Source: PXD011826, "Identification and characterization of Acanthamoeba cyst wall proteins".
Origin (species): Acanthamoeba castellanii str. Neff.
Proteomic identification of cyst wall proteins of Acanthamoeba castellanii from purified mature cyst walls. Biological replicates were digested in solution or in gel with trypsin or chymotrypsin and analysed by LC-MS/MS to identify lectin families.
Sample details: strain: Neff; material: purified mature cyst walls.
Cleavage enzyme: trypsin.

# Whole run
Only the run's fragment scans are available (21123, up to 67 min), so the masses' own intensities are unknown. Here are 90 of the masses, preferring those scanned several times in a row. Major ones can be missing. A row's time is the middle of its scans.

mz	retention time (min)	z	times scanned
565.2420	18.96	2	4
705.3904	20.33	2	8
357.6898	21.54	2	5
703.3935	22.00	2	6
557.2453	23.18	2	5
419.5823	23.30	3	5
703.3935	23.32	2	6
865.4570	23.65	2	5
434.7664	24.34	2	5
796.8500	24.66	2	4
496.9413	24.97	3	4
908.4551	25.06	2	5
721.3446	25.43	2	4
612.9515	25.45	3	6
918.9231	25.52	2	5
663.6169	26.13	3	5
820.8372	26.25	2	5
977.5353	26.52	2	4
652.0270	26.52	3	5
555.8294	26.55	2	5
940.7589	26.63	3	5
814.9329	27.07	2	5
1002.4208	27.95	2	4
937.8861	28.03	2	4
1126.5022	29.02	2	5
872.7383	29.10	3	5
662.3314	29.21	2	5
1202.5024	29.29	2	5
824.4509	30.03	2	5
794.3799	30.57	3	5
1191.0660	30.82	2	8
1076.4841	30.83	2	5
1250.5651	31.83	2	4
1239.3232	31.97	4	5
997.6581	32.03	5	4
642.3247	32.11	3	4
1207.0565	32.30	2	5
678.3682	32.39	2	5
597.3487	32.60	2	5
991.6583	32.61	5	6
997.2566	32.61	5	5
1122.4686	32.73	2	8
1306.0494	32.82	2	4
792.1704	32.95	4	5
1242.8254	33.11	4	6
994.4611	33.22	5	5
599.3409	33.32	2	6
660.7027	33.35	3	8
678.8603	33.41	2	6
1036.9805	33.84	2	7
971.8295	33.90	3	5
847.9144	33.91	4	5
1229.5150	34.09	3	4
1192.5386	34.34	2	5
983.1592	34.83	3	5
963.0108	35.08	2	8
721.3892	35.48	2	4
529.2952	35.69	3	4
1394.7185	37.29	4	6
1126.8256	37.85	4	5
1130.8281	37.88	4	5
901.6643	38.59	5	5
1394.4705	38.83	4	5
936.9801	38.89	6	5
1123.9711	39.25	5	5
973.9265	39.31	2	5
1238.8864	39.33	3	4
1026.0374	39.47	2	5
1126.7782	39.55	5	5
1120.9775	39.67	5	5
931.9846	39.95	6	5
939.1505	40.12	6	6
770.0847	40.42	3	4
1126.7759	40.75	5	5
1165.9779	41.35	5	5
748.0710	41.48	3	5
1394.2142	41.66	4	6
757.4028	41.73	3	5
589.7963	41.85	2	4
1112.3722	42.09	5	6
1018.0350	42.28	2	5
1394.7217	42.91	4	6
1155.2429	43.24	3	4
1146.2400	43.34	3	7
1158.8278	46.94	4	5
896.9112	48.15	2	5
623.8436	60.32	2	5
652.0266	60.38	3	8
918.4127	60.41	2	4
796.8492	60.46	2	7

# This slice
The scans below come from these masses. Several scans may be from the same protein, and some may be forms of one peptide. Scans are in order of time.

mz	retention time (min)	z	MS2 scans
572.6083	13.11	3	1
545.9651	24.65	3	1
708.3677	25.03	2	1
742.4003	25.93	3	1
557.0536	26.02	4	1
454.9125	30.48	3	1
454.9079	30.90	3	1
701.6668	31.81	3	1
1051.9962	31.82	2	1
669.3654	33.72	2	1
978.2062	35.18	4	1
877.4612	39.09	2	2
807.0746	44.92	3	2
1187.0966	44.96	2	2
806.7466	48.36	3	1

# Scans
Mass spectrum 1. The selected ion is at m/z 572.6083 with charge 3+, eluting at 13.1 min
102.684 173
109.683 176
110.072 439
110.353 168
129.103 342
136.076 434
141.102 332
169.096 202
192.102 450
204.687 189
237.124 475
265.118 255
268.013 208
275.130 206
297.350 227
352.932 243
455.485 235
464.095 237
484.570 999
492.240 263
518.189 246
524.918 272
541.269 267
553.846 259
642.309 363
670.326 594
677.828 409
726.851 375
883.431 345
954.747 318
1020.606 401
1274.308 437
Top hit: YTPAGGQSAAAAGHNSGAK
Reliability: highly likely
Identified fragments:
102.684 173 n/a
109.683 176 n/a
110.072 439 Imm-H
110.353 168 n/a
129.103 342 y1-H2O
136.076 434 Imm-Y
141.102 332 n/a
169.096 202 n/a
192.102 450 n/a
204.687 189 n/a
237.124 475 a2
265.118 255 b2
268.013 208 n/a
275.130 206 n/a
297.350 227 n/a
352.932 243 n/a
455.485 235 n/a
464.095 237 n/a
484.570 999 y17+++
492.240 263 n/a
518.189 246 n/a
524.918 272 n/a
541.269 267 n/a
553.846 259 n/a
642.309 363 y15++
670.326 594 y7
677.828 409 y16++
726.851 375 n/a
883.431 345 y10
954.747 318 n/a
1020.606 401 n/a
1274.308 437 n/a

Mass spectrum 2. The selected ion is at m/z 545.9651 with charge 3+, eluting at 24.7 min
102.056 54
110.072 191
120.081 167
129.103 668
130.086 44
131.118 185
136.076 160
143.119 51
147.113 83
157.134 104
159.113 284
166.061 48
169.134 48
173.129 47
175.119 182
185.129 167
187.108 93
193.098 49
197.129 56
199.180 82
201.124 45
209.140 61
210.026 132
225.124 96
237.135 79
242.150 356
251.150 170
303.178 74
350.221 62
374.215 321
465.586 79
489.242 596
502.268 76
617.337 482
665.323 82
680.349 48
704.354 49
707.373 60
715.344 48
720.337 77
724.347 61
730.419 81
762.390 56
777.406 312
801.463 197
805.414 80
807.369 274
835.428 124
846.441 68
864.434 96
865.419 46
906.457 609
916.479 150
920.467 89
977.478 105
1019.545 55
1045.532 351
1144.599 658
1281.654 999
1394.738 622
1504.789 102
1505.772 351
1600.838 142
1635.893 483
Top hit: LQLHVEDALKDAGAR
Reliability: almost certain
Identified fragments:
102.056 54 Imm-E
110.072 191 Imm-H
120.081 167 n/a
129.103 668 n/a
130.086 44 n/a
131.118 185 n/a
136.076 160 n/a
143.119 51 n/a
147.113 83 n/a
157.134 104 int. AL-CO
159.113 284 n/a
166.061 48 n/a
169.134 48 n/a
173.129 47 n/a
175.119 182 y1
185.129 167 int. AL
187.108 93 n/a
193.098 49 n/a
197.129 56 n/a
199.180 82 n/a
201.124 45 n/a
209.140 61 int. HV-CO
210.026 132 n/a
225.124 96 b2-NH3
237.135 79 int. HV
242.150 356 b2
251.150 170 int. LH
303.178 74 y3
350.221 62 int. LHV
374.215 321 y4
465.586 79 y13+++
489.242 596 y5
502.268 76 n/a
617.337 482 y6
665.323 82 n/a
680.349 48 n/a
704.354 49 n/a
707.373 60 n/a
715.344 48 n/a
720.337 77 n/a
724.347 61 n/a
730.419 81 y7
762.390 56 n/a
777.406 312 n/a
801.463 197 y8
805.414 80 n/a
807.369 274 n/a
835.428 124 b7
846.441 68 n/a
864.434 96 n/a
865.419 46 n/a
906.457 609 b8
916.479 150 y9
920.467 89 n/a
977.478 105 n/a
1019.545 55 b9
1045.532 351 y10
1144.599 658 y11
1281.654 999 y12
1394.738 622 y13
1504.789 102 y14-H2O
1505.772 351 y14-NH3
1600.838 142 n/a
1635.893 483 n/a

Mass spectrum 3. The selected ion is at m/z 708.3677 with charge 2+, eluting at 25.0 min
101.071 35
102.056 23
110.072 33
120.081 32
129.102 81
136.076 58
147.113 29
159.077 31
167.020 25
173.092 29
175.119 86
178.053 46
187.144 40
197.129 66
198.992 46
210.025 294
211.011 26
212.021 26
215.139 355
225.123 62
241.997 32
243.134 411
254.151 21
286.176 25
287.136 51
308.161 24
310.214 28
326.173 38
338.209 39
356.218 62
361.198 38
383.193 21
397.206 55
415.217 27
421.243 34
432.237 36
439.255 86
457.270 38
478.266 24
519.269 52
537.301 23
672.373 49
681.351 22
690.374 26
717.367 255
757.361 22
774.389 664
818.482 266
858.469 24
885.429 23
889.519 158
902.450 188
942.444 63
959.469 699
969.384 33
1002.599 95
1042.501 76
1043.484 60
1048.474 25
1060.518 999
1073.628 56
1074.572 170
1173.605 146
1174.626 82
Top hit: ELITGQGPTSAWR
Reliability: almost certain
Identified fragments:
101.071 35 Imm-Q
102.056 23 a1
110.072 33 n/a
120.081 32 n/a
129.102 81 n/a
136.076 58 n/a
147.113 29 n/a
159.077 31 int. TG
167.020 25 n/a
173.092 29 n/a
175.119 86 y1
178.053 46 n/a
187.144 40 n/a
197.129 66 n/a
198.992 46 n/a
210.025 294 n/a
211.011 26 n/a
212.021 26 n/a
215.139 355 a2
225.123 62 b2-H2O
241.997 32 n/a
243.134 411 b2
254.151 21 n/a
286.176 25 n/a
287.136 51 int. TGQ
308.161 24 n/a
310.214 28 n/a
326.173 38 n/a
338.209 39 b3-H2O
356.218 62 b3
361.198 38 y2
383.193 21 n/a
397.206 55 n/a
415.217 27 n/a
421.243 34 n/a
432.237 36 y3
439.255 86 b4-H2O
457.270 38 b4
478.266 24 n/a
519.269 52 y4
537.301 23 n/a
672.373 49 n/a
681.351 22 b7-H2O
690.374 26 n/a
717.367 255 y6
757.361 22 y7-NH3
774.389 664 y7
818.482 266 n/a
858.469 24 n/a
885.429 23 y8-NH3
889.519 158 n/a
902.450 188 y8
942.444 63 y9-NH3
959.469 699 y9
969.384 33 n/a
1002.599 95 n/a
1042.501 76 y10-H2O
1043.484 60 y10-NH3
1048.474 25 n/a
1060.518 999 y10
1073.628 56 n/a
1074.572 170 n/a
1173.605 146 y11
1174.626 82 n/a

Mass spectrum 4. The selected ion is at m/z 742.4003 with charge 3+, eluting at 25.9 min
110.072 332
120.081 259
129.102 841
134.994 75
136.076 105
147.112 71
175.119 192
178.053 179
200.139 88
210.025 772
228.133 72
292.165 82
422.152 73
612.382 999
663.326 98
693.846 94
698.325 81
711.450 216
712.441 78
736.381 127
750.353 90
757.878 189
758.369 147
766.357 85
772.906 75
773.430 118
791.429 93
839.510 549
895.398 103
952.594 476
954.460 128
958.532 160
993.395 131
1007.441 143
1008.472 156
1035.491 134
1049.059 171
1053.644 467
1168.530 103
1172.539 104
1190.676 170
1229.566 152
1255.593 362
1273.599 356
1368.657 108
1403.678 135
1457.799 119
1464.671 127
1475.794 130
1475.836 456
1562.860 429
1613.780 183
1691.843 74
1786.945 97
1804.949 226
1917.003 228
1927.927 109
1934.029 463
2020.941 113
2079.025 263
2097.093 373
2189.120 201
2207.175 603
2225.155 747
Top hit: KYEEISPSTHTLQVPIINR
Reliability: almost certain
Identified fragments:
110.072 332 Imm-H
120.081 259 n/a
129.102 841 n/a
134.994 75 n/a
136.076 105 Imm-Y
147.112 71 n/a
175.119 192 y1
178.053 179 n/a
200.139 88 int. QV-CO
210.025 772 n/a
228.133 72 int. QV
292.165 82 b2
422.152 73 int. YEE
612.382 999 y5
663.326 98 b5
693.846 94 b12++
698.325 81 n/a
711.450 216 y6
712.441 78 n/a
736.381 127 n/a
750.353 90 b6
757.878 189 b13++
758.369 147 n/a
766.357 85 n/a
772.906 75 n/a
773.430 118 y14-NH3++
791.429 93 n/a
839.510 549 y7
895.398 103 n/a
952.594 476 y8
954.460 128 n/a
958.532 160 n/a
993.395 131 n/a
1007.441 143 n/a
1008.472 156 n/a
1035.491 134 b9
1049.059 171 y18++
1053.644 467 y9
1168.530 103 n/a
1172.539 104 b10
1190.676 170 n/a
1229.566 152 n/a
1255.593 362 b11-H2O
1273.599 356 b11
1368.657 108 b12-H2O
1403.678 135 n/a
1457.799 119 y13-H2O
1464.671 127 n/a
1475.794 130 n/a
1475.836 456 y13
1562.860 429 y14
1613.780 183 n/a
1691.843 74 n/a
1786.945 97 n/a
1804.949 226 n/a
1917.003 228 y17-NH3
1927.927 109 n/a
1934.029 463 y17
2020.941 113 n/a
2079.025 263 n/a
2097.093 373 y18
2189.120 201 n/a
2207.175 603 n/a
2225.155 747 n/a

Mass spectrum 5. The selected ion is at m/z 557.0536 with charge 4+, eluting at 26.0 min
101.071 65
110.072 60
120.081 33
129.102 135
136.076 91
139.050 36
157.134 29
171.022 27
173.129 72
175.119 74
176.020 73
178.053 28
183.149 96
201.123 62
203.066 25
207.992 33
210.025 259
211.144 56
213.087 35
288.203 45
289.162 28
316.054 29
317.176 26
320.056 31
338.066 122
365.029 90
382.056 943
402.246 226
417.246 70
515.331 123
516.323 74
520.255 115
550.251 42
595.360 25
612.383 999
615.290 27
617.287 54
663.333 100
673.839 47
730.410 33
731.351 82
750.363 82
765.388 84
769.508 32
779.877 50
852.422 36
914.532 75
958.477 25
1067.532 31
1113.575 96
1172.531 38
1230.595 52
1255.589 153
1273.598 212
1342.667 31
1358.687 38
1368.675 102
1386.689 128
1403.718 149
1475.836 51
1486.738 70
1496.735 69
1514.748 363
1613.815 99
Same neutral mass as scan 4, at another charge and at about the same time. Recurring here: scan 4's b5, b6, b11, y1, y5 and y13.
Top hit: KYEEISPSTHTLQVPIINR
Reliability: almost certain
Identified fragments:
101.071 65 Imm-Q
110.072 60 Imm-H
120.081 33 n/a
129.102 135 n/a
136.076 91 Imm-Y
139.050 36 n/a
157.134 29 n/a
171.022 27 n/a
173.129 72 int. IS-CO
175.119 74 y1
176.020 73 n/a
178.053 28 n/a
183.149 96 int. PI-CO
201.123 62 int. IS
203.066 25 n/a
207.992 33 n/a
210.025 259 n/a
211.144 56 int. PI
213.087 35 n/a
288.203 45 n/a
289.162 28 y2
316.054 29 n/a
317.176 26 n/a
320.056 31 n/a
338.066 122 n/a
365.029 90 n/a
382.056 943 n/a
402.246 226 y3
417.246 70 n/a
515.331 123 y4
516.323 74 n/a
520.255 115 n/a
550.251 42 b4
595.360 25 y5-NH3
612.383 999 y5
615.290 27 n/a
617.287 54 n/a
663.333 100 b5
673.839 47 n/a
730.410 33 n/a
731.351 82 n/a
750.363 82 b6
765.388 84 n/a
769.508 32 n/a
779.877 50 n/a
852.422 36 n/a
914.532 75 n/a
958.477 25 n/a
1067.532 31 n/a
1113.575 96 n/a
1172.531 38 n/a
1230.595 52 n/a
1255.589 153 b11-H2O
1273.598 212 b11
1342.667 31 n/a
1358.687 38 a12
1368.675 102 b12-H2O
1386.689 128 b12
1403.718 149 n/a
1475.836 51 y13
1486.738 70 n/a
1496.735 69 b13-H2O
1514.748 363 b13
1613.815 99 b14

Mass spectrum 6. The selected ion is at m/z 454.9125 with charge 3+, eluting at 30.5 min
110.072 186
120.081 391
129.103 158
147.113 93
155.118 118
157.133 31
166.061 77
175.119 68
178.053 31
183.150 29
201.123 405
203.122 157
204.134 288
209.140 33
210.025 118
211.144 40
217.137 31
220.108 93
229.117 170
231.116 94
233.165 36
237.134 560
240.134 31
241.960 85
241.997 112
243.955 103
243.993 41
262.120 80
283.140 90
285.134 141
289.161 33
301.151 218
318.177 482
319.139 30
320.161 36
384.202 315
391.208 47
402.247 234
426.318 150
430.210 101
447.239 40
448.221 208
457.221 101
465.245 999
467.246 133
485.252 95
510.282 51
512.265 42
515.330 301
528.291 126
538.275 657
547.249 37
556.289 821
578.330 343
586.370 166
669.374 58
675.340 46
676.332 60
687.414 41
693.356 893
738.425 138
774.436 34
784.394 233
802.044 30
Top hit: VHFTAIDIFNGK isolated at M+1
Reliability: almost certain
Identified fragments:
110.072 186 Imm-H
120.081 391 Imm-F
129.103 158 y1-H2O
147.113 93 y1
155.118 118 n/a
157.133 31 n/a
166.061 77 n/a
175.119 68 n/a
178.053 31 n/a
183.150 29 n/a
201.123 405 int. ID-CO
203.122 157 n/a
204.134 288 y2
209.140 33 a2
210.025 118 n/a
211.144 40 n/a
217.137 31 n/a
220.108 93 n/a
229.117 170 int. ID
231.116 94 n/a
233.165 36 n/a
237.134 560 b2
240.134 31 n/a
241.960 85 n/a
241.997 112 n/a
243.955 103 n/a
243.993 41 n/a
262.120 80 int. FN
283.140 90 n/a
285.134 141 int. HF
289.161 33 n/a
301.151 218 y3-NH3
318.177 482 y3
319.139 30 int. FNG
320.161 36 int. FTA
384.202 315 b3
391.208 47 n/a
402.247 234 n/a
426.318 150 n/a
430.210 101 n/a
447.239 40 n/a
448.221 208 y4-NH3
457.221 101 int. HFTA
465.245 999 y4
467.246 133 n/a
485.252 95 b4
510.282 51 n/a
512.265 42 n/a
515.330 301 n/a
528.291 126 a5
538.275 657 b5-H2O
547.249 37 n/a
556.289 821 b5
578.330 343 y5
586.370 166 n/a
669.374 58 b6
675.340 46 y6-H2O
676.332 60 y6-NH3
687.414 41 n/a
693.356 893 y6
738.425 138 n/a
774.436 34 n/a
784.394 233 b7
802.044 30 n/a

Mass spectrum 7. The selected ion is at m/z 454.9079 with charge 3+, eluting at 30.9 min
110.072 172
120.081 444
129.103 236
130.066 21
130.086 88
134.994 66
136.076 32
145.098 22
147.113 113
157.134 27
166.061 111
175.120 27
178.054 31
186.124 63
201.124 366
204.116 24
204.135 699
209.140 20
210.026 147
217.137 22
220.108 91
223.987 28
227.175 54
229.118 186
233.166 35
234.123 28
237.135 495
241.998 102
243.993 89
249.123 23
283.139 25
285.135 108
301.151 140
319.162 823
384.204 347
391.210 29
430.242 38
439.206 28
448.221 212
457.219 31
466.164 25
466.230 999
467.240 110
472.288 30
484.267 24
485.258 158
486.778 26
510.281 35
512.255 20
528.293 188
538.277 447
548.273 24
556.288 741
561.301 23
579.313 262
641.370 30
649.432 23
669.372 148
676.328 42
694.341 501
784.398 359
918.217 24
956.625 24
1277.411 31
Top hit: VHFTAIDIFN[+0.9840]GK
Reliability: almost certain
Identified fragments:
110.072 172 Imm-H
120.081 444 Imm-F
129.103 236 y1-H2O
130.066 21 n/a
130.086 88 y1-NH3
134.994 66 n/a
136.076 32 n/a
145.098 22 n/a
147.113 113 y1
157.134 27 n/a
166.061 111 n/a
175.120 27 n/a
178.054 31 n/a
186.124 63 y2-H2O
201.124 366 int. ID-CO
204.116 24 n/a
204.135 699 y2
209.140 20 a2
210.026 147 n/a
217.137 22 n/a
220.108 91 n/a
223.987 28 n/a
227.175 54 n/a
229.118 186 int. ID
233.166 35 n/a
234.123 28 b4-H2O++
237.135 495 b2
241.998 102 n/a
243.993 89 n/a
249.123 23 int. FT
283.139 25 n/a
285.135 108 int. HF
301.151 140 y3-H2O
319.162 823 y3
384.204 347 b3
391.210 29 n/a
430.242 38 n/a
439.206 28 n/a
448.221 212 y4-H2O
457.219 31 int. HFTA
466.164 25 n/a
466.230 999 y4
467.240 110 b4-H2O
472.288 30 n/a
484.267 24 n/a
485.258 158 n/a
486.778 26 n/a
510.281 35 n/a
512.255 20 n/a
528.293 188 a5
538.277 447 b5-H2O
548.273 24 n/a
556.288 741 b5
561.301 23 n/a
579.313 262 y5
641.370 30 n/a
649.432 23 n/a
669.372 148 b6
676.328 42 y6-H2O
694.341 501 y6
784.398 359 b7
918.217 24 n/a
956.625 24 n/a
1277.411 31 n/a

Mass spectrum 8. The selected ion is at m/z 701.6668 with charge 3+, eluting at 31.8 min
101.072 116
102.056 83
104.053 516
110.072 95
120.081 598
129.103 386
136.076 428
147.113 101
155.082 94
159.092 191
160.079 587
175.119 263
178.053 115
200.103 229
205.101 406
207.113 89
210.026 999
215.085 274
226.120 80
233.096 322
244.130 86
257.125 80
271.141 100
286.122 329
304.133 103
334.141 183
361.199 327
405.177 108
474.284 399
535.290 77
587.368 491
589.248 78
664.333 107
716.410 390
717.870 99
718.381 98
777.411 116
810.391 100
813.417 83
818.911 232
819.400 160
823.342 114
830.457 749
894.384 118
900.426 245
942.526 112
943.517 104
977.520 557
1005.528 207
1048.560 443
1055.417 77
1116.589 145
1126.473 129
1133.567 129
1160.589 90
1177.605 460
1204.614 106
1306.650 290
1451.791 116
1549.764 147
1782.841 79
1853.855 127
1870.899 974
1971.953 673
Top hit: MTAYSDKEEAFNELLWR
Reliability: almost certain
Identified fragments:
101.072 116 n/a
102.056 83 Imm-E
104.053 516 Imm-M
110.072 95 n/a
120.081 598 Imm-F
129.103 386 n/a
136.076 428 Imm-Y
147.113 101 n/a
155.082 94 n/a
159.092 191 Imm-W
160.079 587 n/a
175.119 263 y1
178.053 115 n/a
200.103 229 n/a
205.101 406 a2
207.113 89 n/a
210.026 999 n/a
215.085 274 b2-H2O
226.120 80 n/a
233.096 322 b2
244.130 86 int. DK
257.125 80 n/a
271.141 100 n/a
286.122 329 b3-H2O
304.133 103 b3
334.141 183 n/a
361.199 327 y2
405.177 108 n/a
474.284 399 y3
535.290 77 n/a
587.368 491 y4
589.248 78 n/a
664.333 107 n/a
716.410 390 y5
717.870 99 y11++
718.381 98 n/a
777.411 116 n/a
810.391 100 y13-NH3++
813.417 83 y6-NH3
818.911 232 y13++
819.400 160 n/a
823.342 114 n/a
830.457 749 y6
894.384 118 n/a
900.426 245 y14++
942.526 112 n/a
943.517 104 n/a
977.520 557 y7
1005.528 207 n/a
1048.560 443 y8
1055.417 77 n/a
1116.589 145 n/a
1126.473 129 b10
1133.567 129 n/a
1160.589 90 y9-NH3
1177.605 460 y9
1204.614 106 n/a
1306.650 290 y10
1451.791 116 n/a
1549.764 147 y12
1782.841 79 y14-NH3
1853.855 127 y15-NH3
1870.899 974 y15
1971.953 673 y16
Probably co-isolated: GAAAQDLLETWTK, charge 2, m/z 702.36; its peaks: y1 147.113, b3 200.103, b4 271.141, y4 535.290, y5 664.333, y6 777.411, y8 1005.528

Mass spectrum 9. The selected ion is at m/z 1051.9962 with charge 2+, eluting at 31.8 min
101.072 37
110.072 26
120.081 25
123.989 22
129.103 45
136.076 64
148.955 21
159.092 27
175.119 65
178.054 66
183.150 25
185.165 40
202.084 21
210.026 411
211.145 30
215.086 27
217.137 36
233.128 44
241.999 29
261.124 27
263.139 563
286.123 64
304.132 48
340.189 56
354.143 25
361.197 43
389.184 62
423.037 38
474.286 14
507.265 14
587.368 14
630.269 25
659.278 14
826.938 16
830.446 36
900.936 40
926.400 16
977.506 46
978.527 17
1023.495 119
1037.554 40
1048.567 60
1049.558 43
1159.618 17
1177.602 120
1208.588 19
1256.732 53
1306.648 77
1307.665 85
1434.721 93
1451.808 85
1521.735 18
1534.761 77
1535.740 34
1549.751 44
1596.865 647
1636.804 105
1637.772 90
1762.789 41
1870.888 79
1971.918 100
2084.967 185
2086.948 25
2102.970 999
Same neutral mass as scan 8, in a different charge state and at about the same time. The peaks in common include scan 8's y6, y7, y8, y9, y10, y12, y15 and y16.
Top hit: MTAYSDKEEAFNELLWR
Reliability: almost certain
Identified fragments:
101.072 37 n/a
110.072 26 n/a
120.081 25 Imm-F
123.989 22 n/a
129.103 45 n/a
136.076 64 Imm-Y
148.955 21 n/a
159.092 27 Imm-W
175.119 65 y1
178.054 66 n/a
183.150 25 n/a
185.165 40 n/a
202.084 21 n/a
210.026 411 n/a
211.145 30 n/a
215.086 27 b2-H2O
217.137 36 n/a
233.128 44 n/a
241.999 29 n/a
261.124 27 n/a
263.139 563 n/a
286.123 64 b3-H2O
304.132 48 b3
340.189 56 n/a
354.143 25 n/a
361.197 43 y2
389.184 62 n/a
423.037 38 n/a
474.286 14 y3
507.265 14 n/a
587.368 14 y4
630.269 25 n/a
659.278 14 n/a
826.938 16 n/a
830.446 36 y6
900.936 40 n/a
926.400 16 b8
977.506 46 y7
978.527 17 n/a
1023.495 119 n/a
1037.554 40 n/a
1048.567 60 y8
1049.558 43 n/a
1159.618 17 n/a
1177.602 120 y9
1208.588 19 n/a
1256.732 53 n/a
1306.648 77 y10
1307.665 85 n/a
1434.721 93 y11
1451.808 85 n/a
1521.735 18 n/a
1534.761 77 n/a
1535.740 34 n/a
1549.751 44 y12
1596.865 647 n/a
1636.804 105 y13
1637.772 90 n/a
1762.789 41 n/a
1870.888 79 y15
1971.918 100 y16
2084.967 185 n/a
2086.948 25 n/a
2102.970 999 precursor

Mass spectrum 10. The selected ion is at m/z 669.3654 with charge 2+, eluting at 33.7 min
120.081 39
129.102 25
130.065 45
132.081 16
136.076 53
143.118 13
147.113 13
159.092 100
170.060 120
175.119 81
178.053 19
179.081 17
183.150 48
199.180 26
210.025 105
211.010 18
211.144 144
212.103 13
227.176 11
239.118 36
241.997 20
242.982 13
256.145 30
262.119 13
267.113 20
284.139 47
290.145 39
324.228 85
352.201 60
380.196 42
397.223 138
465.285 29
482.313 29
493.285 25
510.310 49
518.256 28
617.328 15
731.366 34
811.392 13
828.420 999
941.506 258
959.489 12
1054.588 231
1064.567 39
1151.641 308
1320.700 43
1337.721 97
Top hit: WPLLPNVVEDR
Reliability: almost certain
Identified fragments:
120.081 39 n/a
129.102 25 n/a
130.065 45 n/a
132.081 16 n/a
136.076 53 n/a
143.118 13 n/a
147.113 13 n/a
159.092 100 Imm-W
170.060 120 n/a
175.119 81 y1
178.053 19 n/a
179.081 17 n/a
183.150 48 int. PL-CO
199.180 26 int. LL-CO
210.025 105 n/a
211.010 18 n/a
211.144 144 int. PL
212.103 13 int. PN
227.176 11 int. LL
239.118 36 n/a
241.997 20 n/a
242.982 13 n/a
256.145 30 a2
262.119 13 n/a
267.113 20 n/a
284.139 47 b2
290.145 39 y2
324.228 85 int. PLL
352.201 60 n/a
380.196 42 n/a
397.223 138 b3
465.285 29 n/a
482.313 29 a4
493.285 25 n/a
510.310 49 b4
518.256 28 y4
617.328 15 y5
731.366 34 y6
811.392 13 y7-NH3
828.420 999 y7
941.506 258 y8
959.489 12 n/a
1054.588 231 y9
1064.567 39 n/a
1151.641 308 y10
1320.700 43 n/a
1337.721 97 precursor

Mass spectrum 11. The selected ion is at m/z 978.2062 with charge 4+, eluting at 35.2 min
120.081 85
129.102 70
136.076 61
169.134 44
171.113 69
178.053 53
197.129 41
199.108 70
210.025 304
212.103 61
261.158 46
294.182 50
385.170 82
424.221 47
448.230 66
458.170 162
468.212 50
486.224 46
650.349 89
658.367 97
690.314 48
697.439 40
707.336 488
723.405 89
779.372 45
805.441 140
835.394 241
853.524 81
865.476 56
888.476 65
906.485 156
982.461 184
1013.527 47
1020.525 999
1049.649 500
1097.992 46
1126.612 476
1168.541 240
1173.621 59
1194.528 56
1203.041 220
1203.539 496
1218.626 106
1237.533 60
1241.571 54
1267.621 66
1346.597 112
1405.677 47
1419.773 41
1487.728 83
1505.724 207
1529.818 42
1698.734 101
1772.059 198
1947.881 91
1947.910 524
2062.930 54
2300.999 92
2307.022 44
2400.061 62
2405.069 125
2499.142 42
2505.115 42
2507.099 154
Top hit: AGYRPIFTNPTGETPNMDPLSDHMVWFGAPGEYNK
Reliability: highly likely
Identified fragments:
120.081 85 Imm-F
129.102 70 y1-H2O
136.076 61 Imm-Y
169.134 44 n/a
171.113 69 int. PT-CO
178.053 53 n/a
197.129 41 n/a
199.108 70 int. PT
210.025 304 n/a
212.103 61 int. NP
261.158 46 y2
294.182 50 n/a
385.170 82 int. PTGE
424.221 47 y3
448.230 66 b4
458.170 162 int. PNMD
468.212 50 n/a
486.224 46 n/a
650.349 89 n/a
658.367 97 b6
690.314 48 y6-NH3
697.439 40 n/a
707.336 488 y6
723.405 89 n/a
779.372 45 n/a
805.441 140 b7
835.394 241 y8
853.524 81 n/a
865.476 56 n/a
888.476 65 b8-H2O
906.485 156 b8
982.461 184 y9
1013.527 47 n/a
1020.525 999 b9
1049.649 500 n/a
1097.992 46 n/a
1126.612 476 n/a
1168.541 240 y10
1173.621 59 n/a
1194.528 56 y21-NH3++
1203.041 220 y21++
1203.539 496 y21++ isotope
1218.626 106 b11
1237.533 60 n/a
1241.571 54 n/a
1267.621 66 y11
1346.597 112 y24++
1405.677 47 n/a
1419.773 41 n/a
1487.728 83 b14-H2O
1505.724 207 b14
1529.818 42 n/a
1698.734 101 n/a
1772.059 198 n/a
1947.881 91 n/a
1947.910 524 y17
2062.930 54 y18
2300.999 92 n/a
2307.022 44 n/a
2400.061 62 n/a
2405.069 125 y21
2499.142 42 n/a
2505.115 42 n/a
2507.099 154 n/a

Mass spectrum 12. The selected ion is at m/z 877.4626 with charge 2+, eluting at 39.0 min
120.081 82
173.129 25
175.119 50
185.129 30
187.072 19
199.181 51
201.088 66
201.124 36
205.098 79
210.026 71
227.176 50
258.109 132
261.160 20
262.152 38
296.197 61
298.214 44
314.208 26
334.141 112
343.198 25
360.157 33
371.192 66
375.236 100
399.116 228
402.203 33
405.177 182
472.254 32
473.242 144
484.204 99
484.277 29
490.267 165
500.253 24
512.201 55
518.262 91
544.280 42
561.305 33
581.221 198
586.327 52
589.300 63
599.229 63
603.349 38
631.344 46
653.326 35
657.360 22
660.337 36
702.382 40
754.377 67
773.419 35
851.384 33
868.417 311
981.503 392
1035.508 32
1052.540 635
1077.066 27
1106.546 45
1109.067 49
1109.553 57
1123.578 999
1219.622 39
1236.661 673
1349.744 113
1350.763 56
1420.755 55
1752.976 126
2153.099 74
Top hit: FGEALLAALNTYDLSR
Reliability: almost certain
Identified fragments:
120.081 82 Imm-F
173.129 25 int. LS-CO
175.119 50 y1
185.129 30 int. AL
187.072 19 int. GE
199.181 51 int. LL-CO
201.088 66 int. EA
201.124 36 int. LS
205.098 79 b2
210.026 71 n/a
227.176 50 int. LL
258.109 132 int. GEA
261.160 20 n/a
262.152 38 y2
296.197 61 n/a
298.214 44 int. ALL
314.208 26 n/a
334.141 112 b3
343.198 25 n/a
360.157 33 n/a
371.192 66 int. GEAL
375.236 100 y3
399.116 228 n/a
402.203 33 n/a
405.177 182 b4
472.254 32 y4-H2O
473.242 144 y4-NH3
484.204 99 n/a
484.277 29 n/a
490.267 165 y4
500.253 24 b5-H2O
512.201 55 n/a
518.262 91 b5
544.280 42 n/a
561.305 33 n/a
581.221 198 n/a
586.327 52 n/a
589.300 63 n/a
599.229 63 n/a
603.349 38 a6
631.344 46 b6
653.326 35 y5
657.360 22 n/a
660.337 36 n/a
702.382 40 b7
754.377 67 y6
773.419 35 b8
851.384 33 y7-NH3
868.417 311 y7
981.503 392 y8
1035.508 32 y9-NH3
1052.540 635 y9
1077.066 27 n/a
1106.546 45 y10-NH3
1109.067 49 n/a
1109.553 57 n/a
1123.578 999 y10
1219.622 39 n/a
1236.661 673 y11
1349.744 113 y12
1350.763 56 n/a
1420.755 55 n/a
1752.976 126 n/a
2153.099 74 n/a

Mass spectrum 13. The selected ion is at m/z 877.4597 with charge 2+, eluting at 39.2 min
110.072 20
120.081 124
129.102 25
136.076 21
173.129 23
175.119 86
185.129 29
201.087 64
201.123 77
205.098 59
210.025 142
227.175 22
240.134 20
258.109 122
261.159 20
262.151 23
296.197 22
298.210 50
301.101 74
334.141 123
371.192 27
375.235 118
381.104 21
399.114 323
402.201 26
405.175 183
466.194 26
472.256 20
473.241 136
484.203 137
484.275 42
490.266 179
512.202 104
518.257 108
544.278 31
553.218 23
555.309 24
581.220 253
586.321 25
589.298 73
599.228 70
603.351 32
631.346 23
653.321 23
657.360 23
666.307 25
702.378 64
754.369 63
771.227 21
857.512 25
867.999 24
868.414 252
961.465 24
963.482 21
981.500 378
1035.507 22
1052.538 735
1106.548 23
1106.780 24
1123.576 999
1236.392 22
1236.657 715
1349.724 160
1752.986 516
The same precursor as scan 12 and at about the same time. Recurring here: that scan's y5, y6, y7, y8, y9, y10, y11 and y12.
Top hit: FGEALLAALNTYDLSR
Reliability: almost certain
Identified fragments:
110.072 20 n/a
120.081 124 Imm-F
129.102 25 n/a
136.076 21 Imm-Y
173.129 23 int. LS-CO
175.119 86 y1
185.129 29 int. AL
201.087 64 int. EA
201.123 77 int. LS
205.098 59 b2
210.025 142 n/a
227.175 22 int. LL
240.134 20 n/a
258.109 122 int. GEA
261.159 20 n/a
262.151 23 y2
296.197 22 n/a
298.210 50 int. ALL
301.101 74 n/a
334.141 123 b3
371.192 27 int. GEAL
375.235 118 y3
381.104 21 n/a
399.114 323 n/a
402.201 26 n/a
405.175 183 b4
466.194 26 n/a
472.256 20 y4-H2O
473.241 136 y4-NH3
484.203 137 n/a
484.275 42 n/a
490.266 179 y4
512.202 104 n/a
518.257 108 b5
544.278 31 n/a
553.218 23 n/a
555.309 24 n/a
581.220 253 n/a
586.321 25 n/a
589.298 73 n/a
599.228 70 n/a
603.351 32 a6
631.346 23 b6
653.321 23 y5
657.360 23 n/a
666.307 25 n/a
702.378 64 b7
754.369 63 y6
771.227 21 n/a
857.512 25 n/a
867.999 24 n/a
868.414 252 y7
961.465 24 n/a
963.482 21 y8-H2O
981.500 378 y8
1035.507 22 y9-NH3
1052.538 735 y9
1106.548 23 y10-NH3
1106.780 24 n/a
1123.576 999 y10
1236.392 22 n/a
1236.657 715 y11
1349.724 160 y12
1752.986 516 n/a

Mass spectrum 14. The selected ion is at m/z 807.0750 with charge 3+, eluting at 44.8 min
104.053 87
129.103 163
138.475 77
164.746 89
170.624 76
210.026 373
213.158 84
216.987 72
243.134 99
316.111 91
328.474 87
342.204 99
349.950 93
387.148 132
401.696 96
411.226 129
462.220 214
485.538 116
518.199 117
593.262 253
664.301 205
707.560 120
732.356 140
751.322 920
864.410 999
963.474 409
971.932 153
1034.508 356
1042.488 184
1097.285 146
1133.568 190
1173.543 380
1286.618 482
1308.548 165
Top hit: IKDAVEN[+0.9840]GVDMIVAVLSAMGEEK
Reliability: more likely than not
Identified fragments:
104.053 87 Imm-M
129.103 163 y1-H2O
138.475 77 n/a
164.746 89 n/a
170.624 76 n/a
210.026 373 n/a
213.158 84 int. IV
216.987 72 n/a
243.134 99 n/a
316.111 91 int. GEE
328.474 87 n/a
342.204 99 n/a
349.950 93 n/a
387.148 132 int. N[+0.9840]GVD
401.696 96 n/a
411.226 129 b4-NH3
462.220 214 y4
485.538 116 n/a
518.199 117 n/a
593.262 253 y5
664.301 205 y6
707.560 120 n/a
732.356 140 n/a
751.322 920 y7
864.410 999 y8
963.474 409 y9
971.932 153 n/a
1034.508 356 y10
1042.488 184 b10
1097.285 146 n/a
1133.568 190 y11
1173.543 380 b11
1286.618 482 b12
1308.548 165 n/a

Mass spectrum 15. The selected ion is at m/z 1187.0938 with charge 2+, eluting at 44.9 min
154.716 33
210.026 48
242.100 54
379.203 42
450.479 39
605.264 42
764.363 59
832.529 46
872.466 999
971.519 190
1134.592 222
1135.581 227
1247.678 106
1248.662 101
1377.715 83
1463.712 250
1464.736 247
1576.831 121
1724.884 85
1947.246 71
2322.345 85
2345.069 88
Top hit: SQETGFFLSELYVPLNMLER
Reliability: highly likely
Identified fragments:
154.716 33 n/a
210.026 48 n/a
242.100 54 n/a
379.203 42 n/a
450.479 39 n/a
605.264 42 n/a
764.363 59 n/a
832.529 46 n/a
872.466 999 y7
971.519 190 y8
1134.592 222 y9
1135.581 227 n/a
1247.678 106 y10
1248.662 101 n/a
1377.715 83 n/a
1463.712 250 n/a
1464.736 247 n/a
1576.831 121 y13
1724.884 85 n/a
1947.246 71 n/a
2322.345 85 n/a
2345.069 88 n/a

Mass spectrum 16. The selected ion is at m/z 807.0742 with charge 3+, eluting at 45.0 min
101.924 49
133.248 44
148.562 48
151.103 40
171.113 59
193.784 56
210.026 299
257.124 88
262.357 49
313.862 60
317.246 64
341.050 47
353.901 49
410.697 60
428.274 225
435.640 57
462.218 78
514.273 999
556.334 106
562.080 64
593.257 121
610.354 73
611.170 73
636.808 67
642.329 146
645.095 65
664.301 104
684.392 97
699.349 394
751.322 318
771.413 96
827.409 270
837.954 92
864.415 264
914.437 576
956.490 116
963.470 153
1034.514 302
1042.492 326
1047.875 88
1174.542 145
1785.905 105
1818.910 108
Top hit: IKDAVEN[+0.9840]GVDMIVAVLSAMGEEK
Reliability: highly likely
Identified fragments:
101.924 49 n/a
133.248 44 n/a
148.562 48 n/a
151.103 40 n/a
171.113 59 n/a
193.784 56 n/a
210.026 299 n/a
257.124 88 n/a
262.357 49 n/a
313.862 60 n/a
317.246 64 n/a
341.050 47 n/a
353.901 49 n/a
410.697 60 n/a
428.274 225 n/a
435.640 57 n/a
462.218 78 y4
514.273 999 n/a
556.334 106 n/a
562.080 64 n/a
593.257 121 y5
610.354 73 n/a
611.170 73 n/a
636.808 67 n/a
642.329 146 n/a
645.095 65 n/a
664.301 104 y6
684.392 97 n/a
699.349 394 n/a
751.322 318 y7
771.413 96 n/a
827.409 270 n/a
837.954 92 n/a
864.415 264 y8
914.437 576 n/a
956.490 116 n/a
963.470 153 y9
1034.514 302 y10
1042.492 326 b10
1047.875 88 n/a
1174.542 145 n/a
1785.905 105 n/a
1818.910 108 n/a

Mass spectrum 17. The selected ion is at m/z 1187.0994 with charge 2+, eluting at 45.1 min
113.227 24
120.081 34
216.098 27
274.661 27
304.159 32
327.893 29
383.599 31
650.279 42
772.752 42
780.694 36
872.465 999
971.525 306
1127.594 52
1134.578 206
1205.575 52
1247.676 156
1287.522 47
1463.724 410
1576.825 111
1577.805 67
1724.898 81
Same precursor as scan 15 and at about the same time. Shared peaks include that scan's y7, y8, y9, y10 and y13.
Top hit: SQETGFFLSELYVPLNMLER
Reliability: highly likely
Identified fragments:
113.227 24 n/a
120.081 34 Imm-F
216.098 27 b2
274.661 27 n/a
304.159 32 y2
327.893 29 n/a
383.599 31 n/a
650.279 42 b6
772.752 42 n/a
780.694 36 n/a
872.465 999 y7
971.525 306 y8
1127.594 52 n/a
1134.578 206 y9
1205.575 52 n/a
1247.676 156 y10
1287.522 47 n/a
1463.724 410 y12
1576.825 111 y13
1577.805 67 n/a
1724.898 81 n/a

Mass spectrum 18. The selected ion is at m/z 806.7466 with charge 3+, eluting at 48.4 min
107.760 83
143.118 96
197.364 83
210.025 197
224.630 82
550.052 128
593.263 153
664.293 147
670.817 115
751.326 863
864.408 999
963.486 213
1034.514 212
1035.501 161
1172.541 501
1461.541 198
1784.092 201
Compared with scan 16, this peptide measures about 0.98 Da lighter. Shared peaks include scan 16's y5, y6, y7, y8 and y10.
Top hit: IKDAVENGVDMIVAVLSAMGEEK
Reliability: highly likely
Identified fragments:
107.760 83 n/a
143.118 96 n/a
197.364 83 n/a
210.025 197 n/a
224.630 82 n/a
550.052 128 n/a
593.263 153 y5
664.293 147 y6
670.817 115 n/a
751.326 863 y7
864.408 999 y8
963.486 213 n/a
1034.514 212 y10
1035.501 161 n/a
1172.541 501 n/a
1461.541 198 n/a
1784.092 201 n/a

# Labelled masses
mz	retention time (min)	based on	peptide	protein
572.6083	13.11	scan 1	YTPAGGQSAAAAGHNSGAK	SKIP/SNW subfamily protein (L8GU49)
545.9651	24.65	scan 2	LQLHVEDALKDAGAR	DJ1/PfpI superfamily protein (L8GVK7)
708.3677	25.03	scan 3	ELITGQGPTSAWR	DJ1/PfpI superfamily protein (L8GVK7)
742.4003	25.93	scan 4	KYEEISPSTHTLQVPIINR	Eukaryotic translation initiation factor 5A (L8GRX0)
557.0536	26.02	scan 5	KYEEISPSTHTLQVPIINR	Eukaryotic translation initiation factor 5A (L8GRX0)
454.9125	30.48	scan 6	VHFTAIDIFNGK isolated at M+1	Eukaryotic translation initiation factor 5A (L8GRX0)
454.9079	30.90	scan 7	VHFTAIDIFN[+0.9840]GK	Eukaryotic translation initiation factor 5A (L8GRX0)
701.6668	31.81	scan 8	MTAYSDKEEAFNELLWR	DJ1/PfpI superfamily protein (L8GVK7)
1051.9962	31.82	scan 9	MTAYSDKEEAFNELLWR	DJ1/PfpI superfamily protein (L8GVK7)
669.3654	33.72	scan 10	WPLLPNVVEDR	DJ1/PfpI superfamily protein (L8GVK7)
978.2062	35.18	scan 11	AGYRPIFTNPTGETPNMDPLSDHMVWFGAPGEYNK	DJ1/PfpI superfamily protein (L8GVK7)
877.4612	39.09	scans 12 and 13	FGEALLAALNTYDLSR	DJ1/PfpI superfamily protein (L8GVK7)
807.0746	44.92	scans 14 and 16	IKDAVEN[+0.9840]GVDMIVAVLSAMGEEK	Eukaryotic translation initiation factor 5A (L8GRX0)
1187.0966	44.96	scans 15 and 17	SQETGFFLSELYVPLNMLER	DJ1/PfpI superfamily protein (L8GVK7)
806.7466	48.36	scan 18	IKDAVENGVDMIVAVLSAMGEEK	Eukaryotic translation initiation factor 5A (L8GRX0)

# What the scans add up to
- Scans 2, 3, 8, 9, 10, 11, 12, 13, 15 and 17: 7 peptides of DJ1/PfpI superfamily protein (ACA1_132860, L8GVK7). These scans cover residues 24-78, 177-193, 196-210 and 215-254 of its 262 residues.
- Scans 4, 5, 6, 7, 16 and 18: 3 peptides of Eukaryotic translation initiation factor 5A (ACA1_023810, L8GRX0). These scans cover residues 55-85 and 126-148 of its 156 residues. Scan 14 may belong here too.